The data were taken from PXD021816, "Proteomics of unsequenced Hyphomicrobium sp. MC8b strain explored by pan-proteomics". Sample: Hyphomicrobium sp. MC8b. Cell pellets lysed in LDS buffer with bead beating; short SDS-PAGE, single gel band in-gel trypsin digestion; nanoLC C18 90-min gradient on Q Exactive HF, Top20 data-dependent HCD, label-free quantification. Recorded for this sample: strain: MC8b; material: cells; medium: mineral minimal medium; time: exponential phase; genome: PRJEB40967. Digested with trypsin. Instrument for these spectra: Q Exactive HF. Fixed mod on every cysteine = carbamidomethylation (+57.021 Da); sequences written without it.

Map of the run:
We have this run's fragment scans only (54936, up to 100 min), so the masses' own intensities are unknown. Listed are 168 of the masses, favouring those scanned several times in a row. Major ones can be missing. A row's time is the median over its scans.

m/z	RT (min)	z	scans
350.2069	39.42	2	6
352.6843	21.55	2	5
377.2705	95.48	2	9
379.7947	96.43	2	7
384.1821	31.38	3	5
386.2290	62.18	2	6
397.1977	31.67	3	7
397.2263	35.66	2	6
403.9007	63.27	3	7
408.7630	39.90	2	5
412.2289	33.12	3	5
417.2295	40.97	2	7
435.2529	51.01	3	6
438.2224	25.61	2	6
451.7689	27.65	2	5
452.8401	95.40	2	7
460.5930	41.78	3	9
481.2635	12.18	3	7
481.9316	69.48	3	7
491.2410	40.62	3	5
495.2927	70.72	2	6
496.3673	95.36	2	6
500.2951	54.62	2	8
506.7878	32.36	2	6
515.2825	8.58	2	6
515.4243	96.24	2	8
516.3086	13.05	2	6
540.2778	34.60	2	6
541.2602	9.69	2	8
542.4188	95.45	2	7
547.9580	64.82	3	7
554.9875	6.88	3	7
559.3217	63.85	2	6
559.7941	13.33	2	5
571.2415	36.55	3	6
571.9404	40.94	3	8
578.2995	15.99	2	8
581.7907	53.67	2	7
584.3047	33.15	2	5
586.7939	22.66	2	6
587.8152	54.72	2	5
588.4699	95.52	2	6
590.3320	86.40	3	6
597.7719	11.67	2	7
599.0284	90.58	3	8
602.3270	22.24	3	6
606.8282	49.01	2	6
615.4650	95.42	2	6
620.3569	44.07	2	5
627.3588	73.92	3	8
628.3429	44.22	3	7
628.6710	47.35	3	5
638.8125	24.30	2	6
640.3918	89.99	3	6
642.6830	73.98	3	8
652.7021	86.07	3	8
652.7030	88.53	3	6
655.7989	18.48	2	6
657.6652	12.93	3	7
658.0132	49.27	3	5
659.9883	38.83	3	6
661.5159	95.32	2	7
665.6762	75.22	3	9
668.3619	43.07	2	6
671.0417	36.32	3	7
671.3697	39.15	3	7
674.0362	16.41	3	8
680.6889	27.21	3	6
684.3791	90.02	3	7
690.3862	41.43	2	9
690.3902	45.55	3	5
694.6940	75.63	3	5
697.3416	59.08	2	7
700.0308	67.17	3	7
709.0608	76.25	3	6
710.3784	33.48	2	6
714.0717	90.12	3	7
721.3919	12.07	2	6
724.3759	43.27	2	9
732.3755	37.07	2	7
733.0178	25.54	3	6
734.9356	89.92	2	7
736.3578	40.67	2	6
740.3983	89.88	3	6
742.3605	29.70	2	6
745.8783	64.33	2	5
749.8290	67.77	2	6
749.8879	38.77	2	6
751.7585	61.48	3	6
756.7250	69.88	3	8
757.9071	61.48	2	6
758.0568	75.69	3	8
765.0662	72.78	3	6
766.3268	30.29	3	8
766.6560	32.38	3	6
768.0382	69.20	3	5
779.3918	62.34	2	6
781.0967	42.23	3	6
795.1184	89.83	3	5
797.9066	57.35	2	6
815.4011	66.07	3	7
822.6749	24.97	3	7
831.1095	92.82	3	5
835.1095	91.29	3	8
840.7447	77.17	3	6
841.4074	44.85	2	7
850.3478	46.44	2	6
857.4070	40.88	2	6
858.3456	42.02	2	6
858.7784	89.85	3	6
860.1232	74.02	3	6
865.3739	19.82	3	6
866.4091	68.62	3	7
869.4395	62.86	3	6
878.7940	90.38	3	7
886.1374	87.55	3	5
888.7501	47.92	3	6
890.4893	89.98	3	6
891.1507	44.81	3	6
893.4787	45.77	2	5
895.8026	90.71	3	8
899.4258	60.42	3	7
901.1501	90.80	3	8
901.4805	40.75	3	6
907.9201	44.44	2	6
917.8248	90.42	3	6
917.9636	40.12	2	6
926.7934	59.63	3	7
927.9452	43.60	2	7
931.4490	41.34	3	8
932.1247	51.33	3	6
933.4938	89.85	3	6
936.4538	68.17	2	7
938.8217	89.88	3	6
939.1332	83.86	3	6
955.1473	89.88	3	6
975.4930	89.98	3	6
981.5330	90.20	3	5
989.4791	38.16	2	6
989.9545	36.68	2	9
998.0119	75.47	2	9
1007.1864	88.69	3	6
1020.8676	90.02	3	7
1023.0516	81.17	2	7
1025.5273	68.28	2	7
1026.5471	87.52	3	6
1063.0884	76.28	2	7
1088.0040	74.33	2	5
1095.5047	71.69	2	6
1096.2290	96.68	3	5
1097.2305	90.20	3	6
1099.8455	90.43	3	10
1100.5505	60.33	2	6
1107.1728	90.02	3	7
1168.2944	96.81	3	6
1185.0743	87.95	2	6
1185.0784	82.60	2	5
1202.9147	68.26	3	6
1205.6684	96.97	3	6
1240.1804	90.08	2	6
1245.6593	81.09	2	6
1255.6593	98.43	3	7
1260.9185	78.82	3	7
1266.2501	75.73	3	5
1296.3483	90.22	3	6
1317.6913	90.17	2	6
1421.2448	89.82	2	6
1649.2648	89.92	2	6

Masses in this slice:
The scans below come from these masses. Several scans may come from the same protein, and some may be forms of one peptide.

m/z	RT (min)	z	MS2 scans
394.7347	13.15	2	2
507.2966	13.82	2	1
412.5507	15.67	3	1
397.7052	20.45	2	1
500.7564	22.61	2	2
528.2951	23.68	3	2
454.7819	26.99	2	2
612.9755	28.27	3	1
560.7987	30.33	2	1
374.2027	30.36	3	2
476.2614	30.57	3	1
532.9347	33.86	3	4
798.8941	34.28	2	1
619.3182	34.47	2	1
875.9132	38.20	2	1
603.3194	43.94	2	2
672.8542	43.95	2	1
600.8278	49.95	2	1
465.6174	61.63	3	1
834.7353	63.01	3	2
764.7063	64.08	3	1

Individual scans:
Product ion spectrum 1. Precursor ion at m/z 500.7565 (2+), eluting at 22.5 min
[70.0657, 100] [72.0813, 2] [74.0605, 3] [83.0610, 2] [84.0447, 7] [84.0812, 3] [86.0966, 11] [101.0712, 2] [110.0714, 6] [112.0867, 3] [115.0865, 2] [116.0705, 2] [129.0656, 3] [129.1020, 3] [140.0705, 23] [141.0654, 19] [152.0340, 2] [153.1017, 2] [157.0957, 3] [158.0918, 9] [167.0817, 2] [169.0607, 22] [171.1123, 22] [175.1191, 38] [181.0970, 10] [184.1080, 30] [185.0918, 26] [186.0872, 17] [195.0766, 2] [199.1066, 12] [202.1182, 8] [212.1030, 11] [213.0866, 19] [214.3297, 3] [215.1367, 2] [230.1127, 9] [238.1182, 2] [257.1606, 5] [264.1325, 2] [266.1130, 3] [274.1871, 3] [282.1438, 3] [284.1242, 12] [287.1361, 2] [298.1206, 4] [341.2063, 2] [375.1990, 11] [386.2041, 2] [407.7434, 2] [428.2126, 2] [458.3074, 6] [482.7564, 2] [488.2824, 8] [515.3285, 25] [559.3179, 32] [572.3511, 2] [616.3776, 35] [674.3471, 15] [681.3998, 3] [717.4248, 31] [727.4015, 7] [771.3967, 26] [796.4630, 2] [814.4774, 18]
Interpreted peaks: nothing assigned
Candidate sequences: none found

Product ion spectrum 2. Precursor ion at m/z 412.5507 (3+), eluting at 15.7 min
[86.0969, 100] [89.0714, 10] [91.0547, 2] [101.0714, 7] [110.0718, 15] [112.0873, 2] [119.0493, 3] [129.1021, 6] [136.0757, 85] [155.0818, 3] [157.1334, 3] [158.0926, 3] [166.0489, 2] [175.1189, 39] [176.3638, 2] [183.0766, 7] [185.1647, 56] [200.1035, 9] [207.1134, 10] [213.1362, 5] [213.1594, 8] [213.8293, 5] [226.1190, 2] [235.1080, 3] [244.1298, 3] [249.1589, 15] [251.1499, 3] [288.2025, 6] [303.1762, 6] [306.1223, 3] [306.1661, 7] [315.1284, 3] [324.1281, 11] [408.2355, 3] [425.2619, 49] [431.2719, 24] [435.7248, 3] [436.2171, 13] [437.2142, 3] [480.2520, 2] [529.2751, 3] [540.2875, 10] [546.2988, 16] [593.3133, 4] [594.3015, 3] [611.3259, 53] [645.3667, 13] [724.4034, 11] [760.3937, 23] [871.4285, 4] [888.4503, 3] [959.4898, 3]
Interpreted peaks: 86.0969 -> imm(L/I), 136.0757 -> imm(Y), 175.1189 -> y1, 431.2719 -> y3, 760.3937 -> y6, 546.2988 -> y4, 249.1589 -> a2, 645.3667 -> y5, 436.2171 -> y7-NH3²⁺, 207.1134 -> int YA-CO, 200.1035 -> int AQ, 101.0714 -> imm(Q), 303.1762 -> y2, 871.4285 -> y7-NH3, 888.4503 -> y7, 244.1298 -> int DK, 435.7248 -> y7-H2O²⁺, 529.2751 -> y4-NH3, 959.4898 -> y8, 235.1080 -> int YA, 158.0926 -> y1-NH3, 315.1284 -> int AQD, 112.0873 -> imm(R-NH3), 480.2520 -> y8²⁺
Candidate sequences: {"LYAQDVDKQR": "99%"}

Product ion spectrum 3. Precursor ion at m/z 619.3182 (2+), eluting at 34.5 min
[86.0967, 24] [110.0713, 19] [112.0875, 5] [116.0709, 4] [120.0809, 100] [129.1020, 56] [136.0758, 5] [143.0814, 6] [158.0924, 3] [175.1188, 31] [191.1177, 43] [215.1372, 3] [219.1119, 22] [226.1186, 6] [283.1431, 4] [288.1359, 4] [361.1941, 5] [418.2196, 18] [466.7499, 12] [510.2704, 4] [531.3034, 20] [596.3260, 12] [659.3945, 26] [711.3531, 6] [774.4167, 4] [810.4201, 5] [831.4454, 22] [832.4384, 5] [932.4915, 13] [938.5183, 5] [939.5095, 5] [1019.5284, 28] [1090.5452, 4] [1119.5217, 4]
Interpreted peaks: 120.0809 -> imm(F), 175.1188 -> y1, 659.3945 -> y5, 86.0967 -> imm(L/I), 831.4454 -> y7, 531.3034 -> y4, 418.2196 -> y3, 932.4915 -> y8, 466.7499 -> y8²⁺, 112.0875 -> imm(R-NH3), 361.1941 -> y2, 288.1359 -> b3-H2O, 774.4167 -> y6, 1090.5452 -> y10, 158.0924 -> y1-NH3
Candidate sequences: {"FTGTGDKIGWR": "99%"}

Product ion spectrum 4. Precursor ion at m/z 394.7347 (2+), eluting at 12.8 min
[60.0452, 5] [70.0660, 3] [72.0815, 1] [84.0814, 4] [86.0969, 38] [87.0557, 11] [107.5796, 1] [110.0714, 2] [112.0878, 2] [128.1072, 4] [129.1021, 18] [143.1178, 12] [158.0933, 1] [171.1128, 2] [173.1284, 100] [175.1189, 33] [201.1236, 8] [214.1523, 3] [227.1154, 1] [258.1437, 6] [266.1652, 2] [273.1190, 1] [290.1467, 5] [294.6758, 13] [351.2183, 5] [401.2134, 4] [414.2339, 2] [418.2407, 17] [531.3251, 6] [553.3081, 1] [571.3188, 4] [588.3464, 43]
Interpreted peaks: 173.1284 -> a2, 588.3464 -> y5, 86.0969 -> imm(L/I), 175.1189 -> y1, 418.2407 -> y3, 294.6758 -> y5²⁺, 143.1178 -> int GI-CO, 201.1236 -> b2, 258.1437 -> b3, 531.3251 -> y4, 60.0452 -> imm(S), 571.3188 -> y5-NH3, 84.0814 -> imm(K-NH3), 401.2134 -> y3-NH3, 266.1652 -> y4²⁺, 112.0878 -> imm(R-NH3), 171.1128 -> int GI, 414.2339 -> int GIDK, 158.0933 -> y1-NH3
Candidate sequences: {"ISGIDKR": "25%", "ISGLDKR": "25%", "ISGIKDR": "5%"}

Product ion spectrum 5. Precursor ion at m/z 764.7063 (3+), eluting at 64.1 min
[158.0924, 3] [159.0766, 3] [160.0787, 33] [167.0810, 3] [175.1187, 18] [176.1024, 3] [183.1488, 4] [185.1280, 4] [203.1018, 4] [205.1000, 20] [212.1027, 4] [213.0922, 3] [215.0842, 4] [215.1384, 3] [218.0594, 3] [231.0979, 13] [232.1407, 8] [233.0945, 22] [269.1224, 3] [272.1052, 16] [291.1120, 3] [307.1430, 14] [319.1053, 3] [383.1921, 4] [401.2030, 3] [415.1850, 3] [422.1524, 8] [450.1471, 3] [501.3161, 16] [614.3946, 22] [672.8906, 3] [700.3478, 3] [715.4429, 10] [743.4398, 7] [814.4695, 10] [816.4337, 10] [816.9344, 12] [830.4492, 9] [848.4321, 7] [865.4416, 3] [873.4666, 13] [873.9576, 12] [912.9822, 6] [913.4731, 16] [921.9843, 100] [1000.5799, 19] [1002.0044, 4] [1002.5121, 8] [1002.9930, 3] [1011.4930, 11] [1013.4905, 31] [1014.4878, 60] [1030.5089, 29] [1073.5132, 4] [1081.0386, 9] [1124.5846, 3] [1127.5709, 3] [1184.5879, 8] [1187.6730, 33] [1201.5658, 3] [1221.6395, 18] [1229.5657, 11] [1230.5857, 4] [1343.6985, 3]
Interpreted peaks: 921.9843 -> y17²⁺, 1187.6730 -> y11, 1030.5089 -> y19²⁺, 233.0945 -> b2, 614.3946 -> y6, 205.1000 -> a2, 175.1187 -> y1, 913.4731 -> y17-NH3²⁺, 272.1052 -> b3-H2O, 501.3161 -> y5, 873.4666 -> y16²⁺, 816.9344 -> y15²⁺ 13C, 816.4337 -> y15²⁺, 814.4695 -> y8, 1081.0386 -> y20²⁺, 1002.5121 -> y18²⁺ 13C, 422.1524 -> a4, 232.1407 -> y2, 743.4398 -> y7, 912.9822 -> y17-H2O²⁺, 215.0842 -> b2-H2O, 1002.0044 -> y18²⁺, 185.1280 -> int LA, 212.1027 -> int PN, 450.1471 -> b4, 319.1053 -> int TGC, 158.0924 -> y1-NH3, 269.1224 -> int PNG, 218.0594 -> int GC, 159.0766 -> int TG
Candidate sequences: {"MTGCPNGCARPYLAEIGLVGR": "99%"}

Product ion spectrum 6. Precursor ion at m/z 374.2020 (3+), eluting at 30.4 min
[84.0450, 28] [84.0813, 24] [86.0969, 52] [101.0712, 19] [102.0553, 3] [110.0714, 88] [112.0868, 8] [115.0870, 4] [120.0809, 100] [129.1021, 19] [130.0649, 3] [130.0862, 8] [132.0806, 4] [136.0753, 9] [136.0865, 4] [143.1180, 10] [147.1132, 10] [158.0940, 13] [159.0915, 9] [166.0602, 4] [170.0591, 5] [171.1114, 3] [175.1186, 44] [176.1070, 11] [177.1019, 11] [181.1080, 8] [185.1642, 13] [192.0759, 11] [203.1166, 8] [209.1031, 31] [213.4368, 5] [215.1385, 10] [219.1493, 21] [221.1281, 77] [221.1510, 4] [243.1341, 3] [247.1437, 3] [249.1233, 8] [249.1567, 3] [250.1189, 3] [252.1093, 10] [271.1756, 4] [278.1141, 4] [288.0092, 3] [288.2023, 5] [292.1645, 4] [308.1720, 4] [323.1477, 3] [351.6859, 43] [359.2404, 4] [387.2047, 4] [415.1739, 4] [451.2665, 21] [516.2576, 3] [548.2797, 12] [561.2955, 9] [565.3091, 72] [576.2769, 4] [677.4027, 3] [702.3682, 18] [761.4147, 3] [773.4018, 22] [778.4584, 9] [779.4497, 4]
Interpreted peaks: 120.0809 -> imm(F), 110.0714 -> imm(H), 221.1281 -> a2, 565.3091 -> y4, 86.0969 -> imm(L/I), 175.1186 -> y1, 351.6859 -> y5²⁺, 209.1031 -> int AH, 773.4018 -> y6, 451.2665 -> y3, 219.1493 -> int FV-CO, 702.3682 -> y5, 158.0940 -> y1-NH3, 548.2797 -> y4-NH3, 143.1180 -> int VA-CO, 252.1093 -> int HN, 136.0753 -> imm(Y), 112.0868 -> imm(R-NH3), 249.1233 -> b2, 181.1080 -> int AH-CO, 288.2023 -> y2, 415.1739 -> int HNY, 387.2047 -> y6²⁺, 308.1720 -> int VAH, 278.1141 -> int NY, 271.1756 -> y2-NH3, 250.1189 -> int NY-CO, 171.1114 -> int VA, 247.1437 -> int FV, 323.1477 -> int AHN
Candidate sequences: {"TFVAHNYLR": "99%"}

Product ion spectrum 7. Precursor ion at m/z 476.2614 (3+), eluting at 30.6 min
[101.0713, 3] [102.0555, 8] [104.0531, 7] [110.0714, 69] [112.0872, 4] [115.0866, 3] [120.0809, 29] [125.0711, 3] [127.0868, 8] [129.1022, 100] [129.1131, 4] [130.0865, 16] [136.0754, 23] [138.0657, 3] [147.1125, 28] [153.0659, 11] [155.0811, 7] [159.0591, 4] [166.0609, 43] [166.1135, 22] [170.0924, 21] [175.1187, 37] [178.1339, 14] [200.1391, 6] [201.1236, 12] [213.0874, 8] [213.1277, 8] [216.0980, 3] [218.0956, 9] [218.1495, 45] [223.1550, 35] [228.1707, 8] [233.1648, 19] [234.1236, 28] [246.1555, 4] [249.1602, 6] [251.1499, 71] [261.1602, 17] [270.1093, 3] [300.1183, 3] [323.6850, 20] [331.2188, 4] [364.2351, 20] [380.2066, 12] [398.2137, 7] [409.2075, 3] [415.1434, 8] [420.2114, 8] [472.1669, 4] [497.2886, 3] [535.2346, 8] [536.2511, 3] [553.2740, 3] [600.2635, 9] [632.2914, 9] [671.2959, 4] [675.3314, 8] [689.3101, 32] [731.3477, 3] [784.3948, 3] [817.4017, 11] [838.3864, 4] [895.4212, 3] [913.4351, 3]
Interpreted peaks: 129.1022 -> y1-H2O, 251.1499 -> b2, 110.0714 -> imm(H), 218.1495 -> y2, 223.1550 -> a2, 689.3101 -> y7, 120.0809 -> imm(F), 147.1125 -> y1, 364.2351 -> b3, 233.1648 -> int LF-CO, 261.1602 -> int LF, 130.0865 -> y1-NH3, 201.1236 -> y2-NH3, 817.4017 -> y8, 632.2914 -> y6, 420.2114 -> y4, 213.0874 -> int PD, 535.2346 -> y5, 127.0868 -> int GP-CO, 228.1707 -> int VK, 415.1434 -> int PDSD, 155.0811 -> int GP, 200.1391 -> y2-H2O, 671.2959 -> y7-H2O, 497.2886 -> int HLFV, 300.1183 -> int PDS, 409.2075 -> y8²⁺, 270.1093 -> int GPD
Candidate sequences: {"IHLFVKGPDSDAK": "99%"}

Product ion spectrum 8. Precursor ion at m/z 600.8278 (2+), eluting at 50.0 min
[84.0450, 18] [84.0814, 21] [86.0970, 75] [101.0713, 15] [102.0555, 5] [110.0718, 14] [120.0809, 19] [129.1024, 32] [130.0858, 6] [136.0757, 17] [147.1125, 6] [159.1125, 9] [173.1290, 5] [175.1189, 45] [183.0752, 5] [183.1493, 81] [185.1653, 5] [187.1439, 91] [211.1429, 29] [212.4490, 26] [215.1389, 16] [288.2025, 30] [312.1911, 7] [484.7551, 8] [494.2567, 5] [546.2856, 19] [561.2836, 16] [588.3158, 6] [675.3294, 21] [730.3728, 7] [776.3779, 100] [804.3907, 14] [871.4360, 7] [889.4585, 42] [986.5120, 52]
Interpreted peaks: 776.3779 -> y6, 187.1439 -> a2, 183.1493 -> int LP-CO, 86.0970 -> imm(L/I), 986.5120 -> y8, 175.1189 -> y1, 889.4585 -> y7, 288.2025 -> y2, 211.1429 -> int LP, 675.3294 -> y5, 546.2856 -> y4, 84.0450 -> imm(E-H2O), 215.1389 -> b2, 484.7551 -> y8-H2O²⁺, 312.1911 -> b3, 102.0555 -> imm(E)
Candidate sequences: {"TLPLTEEEIR": "99%"}

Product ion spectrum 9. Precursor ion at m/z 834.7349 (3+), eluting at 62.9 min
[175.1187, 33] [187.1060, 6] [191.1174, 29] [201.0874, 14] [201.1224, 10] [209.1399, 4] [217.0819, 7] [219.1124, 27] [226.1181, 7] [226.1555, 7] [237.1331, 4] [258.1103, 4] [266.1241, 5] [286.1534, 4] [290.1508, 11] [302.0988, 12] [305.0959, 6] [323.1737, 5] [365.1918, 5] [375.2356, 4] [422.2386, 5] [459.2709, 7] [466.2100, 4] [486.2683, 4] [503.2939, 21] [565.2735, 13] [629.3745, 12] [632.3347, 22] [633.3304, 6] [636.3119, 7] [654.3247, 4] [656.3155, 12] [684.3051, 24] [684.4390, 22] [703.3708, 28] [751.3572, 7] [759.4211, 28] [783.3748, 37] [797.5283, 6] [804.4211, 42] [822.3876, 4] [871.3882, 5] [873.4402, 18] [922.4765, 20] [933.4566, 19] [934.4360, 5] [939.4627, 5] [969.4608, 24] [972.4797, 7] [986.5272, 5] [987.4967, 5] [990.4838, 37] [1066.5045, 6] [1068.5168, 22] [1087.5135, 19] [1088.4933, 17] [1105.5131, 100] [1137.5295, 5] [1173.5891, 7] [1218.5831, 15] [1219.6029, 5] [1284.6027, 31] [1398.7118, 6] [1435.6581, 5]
Interpreted peaks: 1105.5131 -> y10, 783.3748 -> b8, 175.1187 -> y1, 1284.6027 -> b12, 191.1174 -> a2, 219.1124 -> b2, 969.4608 -> b9, 684.3051 -> b7, 1068.5168 -> b10, 1087.5135 -> y10-H2O, 1088.4933 -> y10-NH3, 1218.5831 -> y11, 201.0874 -> int AE, 656.3155 -> a7, 290.1508 -> b3, 201.1224 -> int VT, 217.0819 -> int TD, 633.3304 -> y5, 266.1241 -> int GAH, 365.1918 -> int GAHV, 934.4360 -> y8, 258.1103 -> int AEG, 375.2356 -> y3, 209.1399 -> int HV-CO, 486.2683 -> y4-H2O, 286.1534 -> int VW, 237.1331 -> int HV
Candidate sequences: {"FAAEGAHVWVTDINGETAEETVR": "99%"}

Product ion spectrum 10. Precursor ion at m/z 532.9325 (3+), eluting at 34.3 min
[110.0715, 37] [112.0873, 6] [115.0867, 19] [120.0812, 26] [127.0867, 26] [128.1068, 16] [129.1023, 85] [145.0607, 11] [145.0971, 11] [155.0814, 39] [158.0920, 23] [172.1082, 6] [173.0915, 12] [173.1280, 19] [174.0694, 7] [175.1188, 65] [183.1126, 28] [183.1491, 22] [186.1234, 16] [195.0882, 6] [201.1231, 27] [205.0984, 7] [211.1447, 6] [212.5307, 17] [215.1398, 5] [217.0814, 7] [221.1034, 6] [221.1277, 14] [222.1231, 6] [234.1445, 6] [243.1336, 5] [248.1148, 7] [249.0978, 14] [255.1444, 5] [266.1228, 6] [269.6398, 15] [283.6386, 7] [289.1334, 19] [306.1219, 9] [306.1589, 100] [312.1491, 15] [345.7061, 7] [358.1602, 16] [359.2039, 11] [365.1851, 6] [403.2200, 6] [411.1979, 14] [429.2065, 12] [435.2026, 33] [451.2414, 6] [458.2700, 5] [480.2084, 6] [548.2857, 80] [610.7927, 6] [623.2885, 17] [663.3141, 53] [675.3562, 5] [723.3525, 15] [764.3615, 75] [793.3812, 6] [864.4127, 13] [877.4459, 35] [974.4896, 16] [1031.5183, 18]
Interpreted peaks: 306.1589 -> y2, 548.2857 -> y4, 764.3615 -> y6, 175.1188 -> y1, 663.3141 -> y5, 155.0814 -> int GP, 110.0715 -> imm(H), 877.4459 -> y7, 127.0867 -> int GP-CO, 158.0920 -> y1-NH3, 183.1491 -> int PL-CO, 289.1334 -> y2-NH3, 1031.5183 -> y9, 623.2885 -> b6, 358.1602 -> int DVE[Methyl], 974.4896 -> y8, 186.1234 -> int GK, 312.1491 -> b6²⁺, 411.1979 -> b4-H2O, 429.2065 -> b4, 145.0607 -> a2, 217.0814 -> int TD, 283.6386 -> b5²⁺, 266.1228 -> int QH, 112.0873 -> imm(R-NH3), 195.0882 -> int HG, 211.1447 -> int PL, 451.2414 -> int GKQH, 215.1398 -> int LT, 243.1336 -> int VE[Methyl]
Candidate sequences: {"DGKQHGPLTDVE[Methyl]MR": "55%", "DGKQHGPLTD[Methyl]VEMR": "10%"}
The fragments leave the site open.

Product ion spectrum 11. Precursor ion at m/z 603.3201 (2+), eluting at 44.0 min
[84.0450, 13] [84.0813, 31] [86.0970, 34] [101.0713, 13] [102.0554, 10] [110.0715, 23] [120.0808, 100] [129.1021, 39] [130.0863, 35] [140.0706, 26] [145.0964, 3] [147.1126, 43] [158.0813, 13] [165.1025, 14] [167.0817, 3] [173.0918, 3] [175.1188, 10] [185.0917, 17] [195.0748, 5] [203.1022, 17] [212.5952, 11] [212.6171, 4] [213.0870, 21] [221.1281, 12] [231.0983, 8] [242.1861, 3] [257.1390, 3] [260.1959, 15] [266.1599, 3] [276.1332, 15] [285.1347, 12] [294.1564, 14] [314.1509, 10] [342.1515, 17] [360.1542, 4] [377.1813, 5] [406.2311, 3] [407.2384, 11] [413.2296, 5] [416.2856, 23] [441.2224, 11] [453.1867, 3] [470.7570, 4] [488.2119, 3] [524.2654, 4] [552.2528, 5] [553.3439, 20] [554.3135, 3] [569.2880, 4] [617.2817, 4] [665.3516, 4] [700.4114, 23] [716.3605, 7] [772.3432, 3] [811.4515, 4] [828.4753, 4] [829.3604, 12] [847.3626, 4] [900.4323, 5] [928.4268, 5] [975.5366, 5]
Interpreted peaks: 120.0808 -> imm(F), 147.1126 -> y1, 129.1021 -> y1-H2O, 130.0863 -> y1-NH3, 86.0970 -> imm(L/I), 84.0813 -> imm(K-NH3), 700.4114 -> y6, 110.0715 -> imm(H), 416.2856 -> y4, 213.0870 -> b2-H2O, 553.3439 -> y5, 203.1022 -> a2, 260.1959 -> y2, 276.1332 -> int FQ, 294.1564 -> int HGV, 84.0450 -> imm(E-H2O), 101.0713 -> imm(Q), 285.1347 -> int FH, 829.3604 -> b7-H2O, 441.2224 -> int FHGV, 407.2384 -> int HGVI, 102.0554 -> a1, 231.0983 -> b2, 928.4268 -> b8-H2O, 975.5366 -> y8, 377.1813 -> int TFQ, 811.4515 -> y7-NH3, 828.4753 -> y7, 360.1542 -> b3-H2O, 847.3626 -> b7, 772.3432 -> b6-H2O, 488.2119 -> b4-H2O, 257.1390 -> int FH-CO, 242.1861 -> y2-H2O
Candidate sequences: {"ETFQFHGVIK": "99%"}

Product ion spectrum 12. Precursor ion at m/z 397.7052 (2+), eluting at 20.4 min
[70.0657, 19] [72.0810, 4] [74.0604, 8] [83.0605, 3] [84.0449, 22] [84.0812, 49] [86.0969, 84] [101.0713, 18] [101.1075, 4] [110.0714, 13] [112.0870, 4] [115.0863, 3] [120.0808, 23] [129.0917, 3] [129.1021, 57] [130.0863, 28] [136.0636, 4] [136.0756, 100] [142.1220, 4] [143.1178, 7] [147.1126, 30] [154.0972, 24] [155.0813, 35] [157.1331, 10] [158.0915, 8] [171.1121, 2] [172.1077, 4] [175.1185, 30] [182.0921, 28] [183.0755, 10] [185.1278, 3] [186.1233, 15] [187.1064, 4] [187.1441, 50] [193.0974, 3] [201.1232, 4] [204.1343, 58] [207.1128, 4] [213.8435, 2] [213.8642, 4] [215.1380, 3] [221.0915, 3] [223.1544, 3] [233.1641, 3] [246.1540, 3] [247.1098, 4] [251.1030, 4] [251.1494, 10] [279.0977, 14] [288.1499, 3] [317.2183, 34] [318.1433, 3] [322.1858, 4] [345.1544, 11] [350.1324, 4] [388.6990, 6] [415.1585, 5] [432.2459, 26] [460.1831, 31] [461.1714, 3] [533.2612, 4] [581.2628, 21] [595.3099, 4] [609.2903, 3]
Interpreted peaks: 136.0756 -> imm(Y), 86.0969 -> imm(L/I), 204.1343 -> y2, 129.1021 -> y1-H2O, 84.0812 -> imm(K-NH3), 317.2183 -> y3, 460.1831 -> b4-H2O, 147.1126 -> y1, 182.0921 -> b2-H2O, 130.0863 -> y1-NH3, 432.2459 -> y4, 84.0449 -> imm(Q-NH3), 101.0713 -> a1, 186.1233 -> y2-H2O, 279.0977 -> int YD, 345.1544 -> b3-H2O, 183.0755 -> b2-NH3, 143.1178 -> int LG-CO, 388.6990 -> p-H2O²⁺, 595.3099 -> y5, 187.1064 -> y2-NH3, 350.1324 -> int AYD, 172.1077 -> a2, 101.1075 -> imm(K), 251.1030 -> int YD-CO, 461.1714 -> b4-NH3, 171.1121 -> int LG
Candidate sequences: {"QAYDLGK": "95%"}

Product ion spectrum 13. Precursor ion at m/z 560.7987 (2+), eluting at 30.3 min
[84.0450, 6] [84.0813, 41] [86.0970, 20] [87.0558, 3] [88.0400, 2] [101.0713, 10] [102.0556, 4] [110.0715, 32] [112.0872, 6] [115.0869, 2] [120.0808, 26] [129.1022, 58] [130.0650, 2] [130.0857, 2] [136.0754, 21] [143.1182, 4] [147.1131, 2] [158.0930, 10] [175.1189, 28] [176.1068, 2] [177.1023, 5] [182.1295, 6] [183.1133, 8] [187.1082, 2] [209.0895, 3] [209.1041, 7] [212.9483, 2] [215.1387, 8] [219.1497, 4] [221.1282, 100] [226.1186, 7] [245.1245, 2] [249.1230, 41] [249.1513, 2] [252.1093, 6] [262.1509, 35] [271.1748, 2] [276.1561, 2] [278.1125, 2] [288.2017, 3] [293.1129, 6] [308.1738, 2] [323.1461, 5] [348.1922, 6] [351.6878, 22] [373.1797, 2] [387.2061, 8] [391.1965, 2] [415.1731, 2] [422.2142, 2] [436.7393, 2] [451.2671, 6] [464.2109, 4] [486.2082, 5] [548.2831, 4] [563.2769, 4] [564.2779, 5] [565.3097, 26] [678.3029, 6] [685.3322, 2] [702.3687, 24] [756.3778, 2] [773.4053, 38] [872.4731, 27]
The same neutral mass as scan 6, at another charge and at about the same time. Shared peaks include scan 6's y1, y2, y3, y4, y5, y5²⁺, y6 and y6²⁺.
Interpreted peaks: 221.1282 -> a2, 249.1230 -> b2, 773.4053 -> y6, 110.0715 -> imm(H), 175.1189 -> y1, 872.4731 -> y7, 565.3097 -> y4, 120.0808 -> imm(F), 702.3687 -> y5, 351.6878 -> y5²⁺, 136.0754 -> imm(Y), 86.0970 -> imm(L/I), 158.0930 -> y1-NH3, 387.2061 -> y6²⁺, 209.1041 -> int AH, 348.1922 -> b3, 451.2671 -> y3, 112.0872 -> imm(R-NH3), 252.1093 -> int HN, 323.1461 -> int AHN, 486.2082 -> int AHNY, 548.2831 -> y4-NH3, 288.2017 -> y2, 87.0558 -> imm(N), 308.1738 -> int VAH, 391.1965 -> int NYL, 415.1731 -> int HNY, 271.1748 -> y2-NH3, 436.7393 -> y7²⁺, 756.3778 -> y6-NH3, 422.2142 -> int VAHN, 278.1125 -> int NY
Candidate sequences: {"TFVAHNYLR": "99%"}

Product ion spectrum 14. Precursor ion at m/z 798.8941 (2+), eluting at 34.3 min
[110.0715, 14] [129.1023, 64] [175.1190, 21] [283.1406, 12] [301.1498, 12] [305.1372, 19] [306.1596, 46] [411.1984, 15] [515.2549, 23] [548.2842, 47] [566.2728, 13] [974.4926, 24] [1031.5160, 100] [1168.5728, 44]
Interpreted peaks: 1031.5160 -> y9, 548.2842 -> y4, 306.1596 -> y2, 1168.5728 -> y10, 974.4926 -> y8, 175.1190 -> y1, 411.1984 -> b4-H2O, 110.0715 -> imm(H), 566.2728 -> b5, 283.1406 -> b3-H2O, 301.1498 -> b3
Candidate sequences: {"DGKQHGPLTDVE[Methyl]MR": "80%", "DGKQHGPLTD[Methyl]VEMR": "5%"}
The fragments leave the site open.

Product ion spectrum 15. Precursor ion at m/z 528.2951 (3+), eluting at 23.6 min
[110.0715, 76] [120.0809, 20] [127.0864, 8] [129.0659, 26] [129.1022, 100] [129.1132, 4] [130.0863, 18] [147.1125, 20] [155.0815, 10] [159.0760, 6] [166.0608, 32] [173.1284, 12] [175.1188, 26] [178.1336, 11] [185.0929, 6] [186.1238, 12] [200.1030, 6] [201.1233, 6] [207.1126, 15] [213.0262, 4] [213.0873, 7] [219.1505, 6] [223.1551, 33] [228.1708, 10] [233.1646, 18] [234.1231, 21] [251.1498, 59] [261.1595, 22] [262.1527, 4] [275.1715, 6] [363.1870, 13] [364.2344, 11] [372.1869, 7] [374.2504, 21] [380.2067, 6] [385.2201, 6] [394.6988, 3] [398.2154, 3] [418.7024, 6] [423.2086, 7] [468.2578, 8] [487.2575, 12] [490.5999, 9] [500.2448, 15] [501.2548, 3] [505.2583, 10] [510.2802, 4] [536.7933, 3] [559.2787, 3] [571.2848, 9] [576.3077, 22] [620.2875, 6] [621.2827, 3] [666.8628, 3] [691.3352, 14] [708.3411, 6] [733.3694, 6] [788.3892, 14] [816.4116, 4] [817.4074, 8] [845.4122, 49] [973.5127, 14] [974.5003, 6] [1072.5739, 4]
Compared with scan 7, this peptide measures about 156.10 Da heavier. Recurring here: that scan's b2 and b3. Moved by the same mass: scan 7's y2 to 374.2504 (y3 here), y4 to 576.3077 (y5 here), y5 to 691.3352 (y6 here), y6 to 788.3892 (y7 here), y7 to 845.4122 (y8 here).
Interpreted peaks: 110.0715 -> imm(H), 251.1498 -> b2, 845.4122 -> y8, 223.1551 -> a2, 175.1188 -> y1, 261.1595 -> int LF, 576.3077 -> y5, 374.2504 -> y3, 120.0809 -> imm(F), 233.1646 -> int LF-CO, 788.3892 -> y7, 691.3352 -> y6, 973.5127 -> y9, 186.1238 -> int KG, 487.2575 -> y9²⁺, 364.2344 -> b3, 155.0815 -> int GP, 228.1708 -> int VK, 490.5999 -> y13³⁺, 127.0864 -> int GP-CO, 213.0873 -> int PD, 423.2086 -> y8²⁺, 185.0929 -> int PD-CO, 129.1132 -> imm(R), 1072.5739 -> y10, 394.6988 -> y7²⁺, 559.2787 -> y5-NH3, 398.2154 -> int HLF, 536.7933 -> y10²⁺, 666.8628 -> y12²⁺
Candidate sequences: {"IHLFVKGPDSDAKR": "99%"}

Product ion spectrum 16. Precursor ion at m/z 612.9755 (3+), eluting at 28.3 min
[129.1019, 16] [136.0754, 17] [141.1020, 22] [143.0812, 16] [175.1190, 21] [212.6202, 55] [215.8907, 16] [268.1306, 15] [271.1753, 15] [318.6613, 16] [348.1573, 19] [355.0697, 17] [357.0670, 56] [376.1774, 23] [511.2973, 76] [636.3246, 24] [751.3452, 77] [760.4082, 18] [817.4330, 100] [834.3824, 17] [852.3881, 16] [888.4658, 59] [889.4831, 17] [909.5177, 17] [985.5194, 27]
Interpreted peaks: 817.4330 -> y9, 751.3452 -> b6, 888.4658 -> y10, 985.5194 -> y11, 636.3246 -> b5, 376.1774 -> b6²⁺, 175.1190 -> y1, 760.4082 -> y8, 834.3824 -> b7-H2O, 318.6613 -> b5²⁺, 852.3881 -> b7, 271.1753 -> y2-NH3
Candidate sequences: {"HRQVDDTPAGGGAGMVLR": "90%"}

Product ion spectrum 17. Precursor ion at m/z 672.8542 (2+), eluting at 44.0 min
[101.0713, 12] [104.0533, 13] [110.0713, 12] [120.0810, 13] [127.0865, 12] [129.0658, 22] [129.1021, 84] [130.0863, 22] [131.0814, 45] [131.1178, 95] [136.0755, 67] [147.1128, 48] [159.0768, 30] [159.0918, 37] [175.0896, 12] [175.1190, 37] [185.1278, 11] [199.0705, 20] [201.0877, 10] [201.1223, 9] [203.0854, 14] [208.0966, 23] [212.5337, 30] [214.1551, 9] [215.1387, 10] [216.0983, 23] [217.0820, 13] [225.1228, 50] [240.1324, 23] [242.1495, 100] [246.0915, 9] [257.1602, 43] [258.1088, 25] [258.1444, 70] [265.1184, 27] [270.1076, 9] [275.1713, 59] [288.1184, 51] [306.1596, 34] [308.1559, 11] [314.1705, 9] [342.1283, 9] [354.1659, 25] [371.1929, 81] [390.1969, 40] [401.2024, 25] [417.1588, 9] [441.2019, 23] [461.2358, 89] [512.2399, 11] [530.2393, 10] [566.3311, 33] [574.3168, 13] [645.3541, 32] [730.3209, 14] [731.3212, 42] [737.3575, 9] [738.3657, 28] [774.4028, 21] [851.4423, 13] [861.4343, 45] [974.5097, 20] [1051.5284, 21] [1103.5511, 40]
Interpreted peaks: 242.1495 -> b2, 461.2358 -> y4, 129.1021 -> y1-H2O, 371.1929 -> b3, 258.1444 -> y2-NH3, 275.1713 -> y2, 288.1184 -> int SEA, 225.1228 -> b2-NH3, 147.1128 -> y1, 861.4343 -> y8, 257.1602 -> y2-H2O, 1103.5511 -> y10, 390.1969 -> y3, 645.3541 -> y6, 258.1088 -> int QE, 354.1659 -> b3-NH3, 401.2024 -> int LSEA, 130.0863 -> y1-NH3, 774.4028 -> y7, 974.5097 -> y9, 199.0705 -> int SE-H2O, 217.0820 -> int SE, 574.3168 -> y5, 101.0713 -> imm(Q), 185.1278 -> int AI, 201.0877 -> int EA, 270.1076 -> int SEA-H2O, 314.1705 -> y6-H2O²⁺, 201.1223 -> int LS, 214.1551 -> a2
Candidate sequences: {"IQELSEAIADQK": "99%"}

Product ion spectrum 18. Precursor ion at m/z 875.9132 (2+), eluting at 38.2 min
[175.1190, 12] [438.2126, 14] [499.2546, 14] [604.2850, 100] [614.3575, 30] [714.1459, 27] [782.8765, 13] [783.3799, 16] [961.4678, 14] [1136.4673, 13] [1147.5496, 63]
Interpreted peaks: 604.2850 -> y5, 1147.5496 -> b10, 783.3799 -> y13²⁺ 13C, 438.2126 -> y7²⁺, 499.2546 -> b5, 1136.4673 -> y9-NH3, 782.8765 -> y13²⁺, 175.1190 -> y1
Candidate sequences: {"ADLQAVYDRDPACTR": "90%"}

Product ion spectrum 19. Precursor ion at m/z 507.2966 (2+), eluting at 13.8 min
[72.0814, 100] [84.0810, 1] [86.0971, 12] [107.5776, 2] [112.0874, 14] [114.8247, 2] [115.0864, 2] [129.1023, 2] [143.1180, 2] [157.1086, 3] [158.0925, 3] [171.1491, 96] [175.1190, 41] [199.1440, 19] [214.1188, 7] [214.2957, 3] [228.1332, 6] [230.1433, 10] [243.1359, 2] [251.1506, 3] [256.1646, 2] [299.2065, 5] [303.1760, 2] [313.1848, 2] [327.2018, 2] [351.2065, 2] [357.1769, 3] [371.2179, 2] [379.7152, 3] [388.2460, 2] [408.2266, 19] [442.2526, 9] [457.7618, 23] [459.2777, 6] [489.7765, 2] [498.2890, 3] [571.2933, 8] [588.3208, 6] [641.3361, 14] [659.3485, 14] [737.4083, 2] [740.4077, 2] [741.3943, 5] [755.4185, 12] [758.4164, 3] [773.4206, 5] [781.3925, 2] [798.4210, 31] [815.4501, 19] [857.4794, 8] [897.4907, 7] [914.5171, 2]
Interpreted peaks: 72.0814 -> imm(V), 171.1491 -> a2, 175.1190 -> y1, 798.4210 -> y8-NH3, 457.7618 -> y9²⁺, 199.1440 -> b2, 408.2266 -> y8²⁺, 815.4501 -> y8, 112.0874 -> imm(R-NH3), 86.0971 -> imm(L/I), 442.2526 -> y4-NH3, 571.2933 -> y5-NH3, 897.4907 -> y9-NH3, 214.1188 -> int VGG, 459.2777 -> y4, 588.3208 -> y5, 228.1332 -> int GGL, 741.3943 -> y7-NH3, 158.0925 -> y1-NH3, 379.7152 -> y7²⁺, 157.1086 -> y1-H2O, 357.1769 -> int GGLE, 498.2890 -> p-H2O²⁺, 327.2018 -> int VGGL, 313.1848 -> b4, 740.4077 -> y7-H2O, 914.5171 -> y9, 256.1646 -> b3, 371.2179 -> y3-NH3, 243.1359 -> int LE, 388.2460 -> y3, 351.2065 -> y6²⁺
Candidate sequences: {"VVGGLEAGRR": "99%"}

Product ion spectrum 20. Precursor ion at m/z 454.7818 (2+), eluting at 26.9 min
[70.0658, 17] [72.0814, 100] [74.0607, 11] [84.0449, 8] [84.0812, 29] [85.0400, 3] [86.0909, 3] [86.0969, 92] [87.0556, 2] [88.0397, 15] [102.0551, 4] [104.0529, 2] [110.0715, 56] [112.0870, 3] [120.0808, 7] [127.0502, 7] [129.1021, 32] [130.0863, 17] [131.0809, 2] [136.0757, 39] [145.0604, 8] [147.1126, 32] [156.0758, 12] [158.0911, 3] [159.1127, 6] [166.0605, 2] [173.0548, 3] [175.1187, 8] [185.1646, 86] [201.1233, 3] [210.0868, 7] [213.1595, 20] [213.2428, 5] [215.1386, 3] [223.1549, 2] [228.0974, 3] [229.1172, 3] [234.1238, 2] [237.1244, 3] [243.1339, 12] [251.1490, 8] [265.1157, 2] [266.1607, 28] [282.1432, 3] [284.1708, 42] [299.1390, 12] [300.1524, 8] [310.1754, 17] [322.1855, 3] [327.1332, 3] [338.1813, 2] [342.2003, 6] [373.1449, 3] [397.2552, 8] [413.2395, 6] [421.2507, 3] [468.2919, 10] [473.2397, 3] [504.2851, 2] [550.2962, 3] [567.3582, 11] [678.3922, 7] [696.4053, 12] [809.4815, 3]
Interpreted peaks: 72.0814 -> imm(V), 86.0969 -> imm(L/I), 185.1646 -> a2, 110.0715 -> imm(H), 284.1708 -> y2, 129.1021 -> y1-H2O, 147.1126 -> y1, 84.0812 -> imm(K-NH3), 266.1607 -> y2-H2O, 213.1595 -> b2, 130.0863 -> y1-NH3, 696.4053 -> y6, 243.1339 -> int LE, 567.3582 -> y5, 468.2919 -> y4, 251.1490 -> int IH, 397.2552 -> y3, 84.0449 -> imm(E-H2O), 300.1524 -> int EVA, 678.3922 -> y6-H2O, 413.2395 -> int LEVA, 342.2003 -> b3, 102.0551 -> imm(E), 282.1432 -> int EVA-H2O, 322.1855 -> int AIH, 201.1233 -> int EV-CO, 215.1386 -> int LE-CO, 229.1172 -> int EV, 809.4815 -> y7, 223.1549 -> int IH-CO
Candidate sequences: {"VLEVAIHK": "99%"}

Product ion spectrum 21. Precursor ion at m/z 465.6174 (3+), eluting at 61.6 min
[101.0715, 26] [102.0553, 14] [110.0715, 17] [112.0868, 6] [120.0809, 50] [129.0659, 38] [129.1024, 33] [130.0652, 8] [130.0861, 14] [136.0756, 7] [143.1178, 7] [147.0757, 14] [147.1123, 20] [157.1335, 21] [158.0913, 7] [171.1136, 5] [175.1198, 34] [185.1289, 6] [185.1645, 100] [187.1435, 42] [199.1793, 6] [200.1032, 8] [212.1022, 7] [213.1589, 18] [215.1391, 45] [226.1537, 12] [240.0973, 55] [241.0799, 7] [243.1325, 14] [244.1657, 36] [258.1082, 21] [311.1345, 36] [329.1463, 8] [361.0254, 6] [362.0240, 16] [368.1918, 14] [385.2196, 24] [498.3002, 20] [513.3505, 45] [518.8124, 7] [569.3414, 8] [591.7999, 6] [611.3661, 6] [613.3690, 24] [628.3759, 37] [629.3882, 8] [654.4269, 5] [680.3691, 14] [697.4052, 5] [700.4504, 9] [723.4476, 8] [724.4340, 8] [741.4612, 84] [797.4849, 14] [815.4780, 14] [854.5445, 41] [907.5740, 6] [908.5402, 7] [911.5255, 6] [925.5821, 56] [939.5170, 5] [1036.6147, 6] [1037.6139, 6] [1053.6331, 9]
Interpreted peaks: 185.1645 -> a2, 741.4612 -> y6, 925.5821 -> y8, 513.3505 -> y4, 854.5445 -> y7, 628.3759 -> y5, 311.1345 -> int EQA-H2O, 244.1657 -> y2, 129.1024 -> y1-H2O, 101.0715 -> imm(Q), 385.2196 -> int LDR, 498.3002 -> int ILDR, 147.1123 -> y1, 213.1589 -> b2, 102.0553 -> imm(E), 130.0861 -> y1-NH3, 226.1537 -> y2-H2O, 1053.6331 -> y9, 724.4340 -> y6-NH3, 329.1463 -> int EQA, 723.4476 -> y6-H2O, 518.8124 -> y9-NH3²⁺, 907.5740 -> y8-H2O, 1037.6139 -> y9-NH3 13C, 1036.6147 -> y9-NH3, 112.0868 -> imm(R-NH3)
Candidate sequences: {"VLEQAILDRLPK": "99%"}

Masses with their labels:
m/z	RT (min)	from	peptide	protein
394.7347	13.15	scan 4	ISGIDKR (only a guess)	Uncharacterized protein (A0A1I7NJ47), if the peptide is right
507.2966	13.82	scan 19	VVGGLEAGRR	mch
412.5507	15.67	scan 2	LYAQDVDKQR	cysI
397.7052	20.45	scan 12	QAYDLGK	cysI
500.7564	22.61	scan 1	unlabelled	-
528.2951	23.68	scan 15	IHLFVKGPDSDAKR	mch
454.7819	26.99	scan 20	VLEVAIHK	mch
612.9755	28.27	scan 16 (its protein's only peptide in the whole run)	HRQVDDTPAGGGAGMVLR	trmD (rests on one peptide)
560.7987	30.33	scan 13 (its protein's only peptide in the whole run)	TFVAHNYLR	GYF domain-containing protein (A0A1I7NQI9) (rests on one peptide)
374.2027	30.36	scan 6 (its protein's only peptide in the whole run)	TFVAHNYLR	GYF domain-containing protein (A0A1I7NQI9) (rests on one peptide)
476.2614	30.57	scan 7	IHLFVKGPDSDAK	mch
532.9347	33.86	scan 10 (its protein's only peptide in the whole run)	DGKQHGPLTDVE[Methyl]MR (uncertain)	GYF domain-containing protein (A0A1I7NQI9), if the peptide is right (rests on one peptide)
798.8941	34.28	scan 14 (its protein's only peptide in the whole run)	DGKQHGPLTDVE[Methyl]MR (site uncertain)	GYF domain-containing protein (A0A1I7NQI9) (rests on one peptide)
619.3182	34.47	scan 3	FTGTGDKIGWR	cysI
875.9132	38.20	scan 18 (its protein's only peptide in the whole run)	ADLQAVYDRDPACTR	Serine acetyltransferase (A0A1I7NWI5) (rests on one peptide)
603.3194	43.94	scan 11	ETFQFHGVIK	cysI
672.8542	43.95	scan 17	IQELSEAIADQK	Uncharacterized protein (A0A1I7NJ47)
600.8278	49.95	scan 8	TLPLTEEEIR	a variant or close relative of Uncharacterized protein (A0A1I7NJ47)
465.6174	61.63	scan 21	VLEQAILDRLPK	Uncharacterized protein (A0A1I7NJ47)
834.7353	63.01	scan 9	FAAEGAHVWVTDINGETAEETVR	-
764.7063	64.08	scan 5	MTGCPNGCARPYLAEIGLVGR	cysI

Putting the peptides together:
- Scans 2, 3, 5, 11 and 12: 5 peptides of Sulfite reductase [NADPH] hemoprotein beta-component (cysI, A0A1I7NVX0, Hyphomicrobium facile). These scans cover residues 107-116, 158-164, 334-344, 478-498 and 519-528 of its 576 residues.
- Scans 6, 13 and 14: 2 peptides of GYF domain-containing protein (SAMN04488557_2835, A0A1I7NQI9, Hyphomicrobium facile). These scans cover residues 38-60 of its 499 residues. Scan 10 may belong here too.
- Scans 7, 15, 19 and 20: 4 peptides of Methenyltetrahydromethanopterin cyclohydrolase (mch, N0BBM5, Hyphomicrobium denitrificans). These scans cover residues 47-56, 190-197 and 241-254 of its 321 residues.
- Scans 8, 17 and 21: 3 peptides of Uncharacterized protein (SAMN04488557_2397, A0A1I7NJ47, Hyphomicrobium facile) or of its close relatives. Scan 4 may belong here too.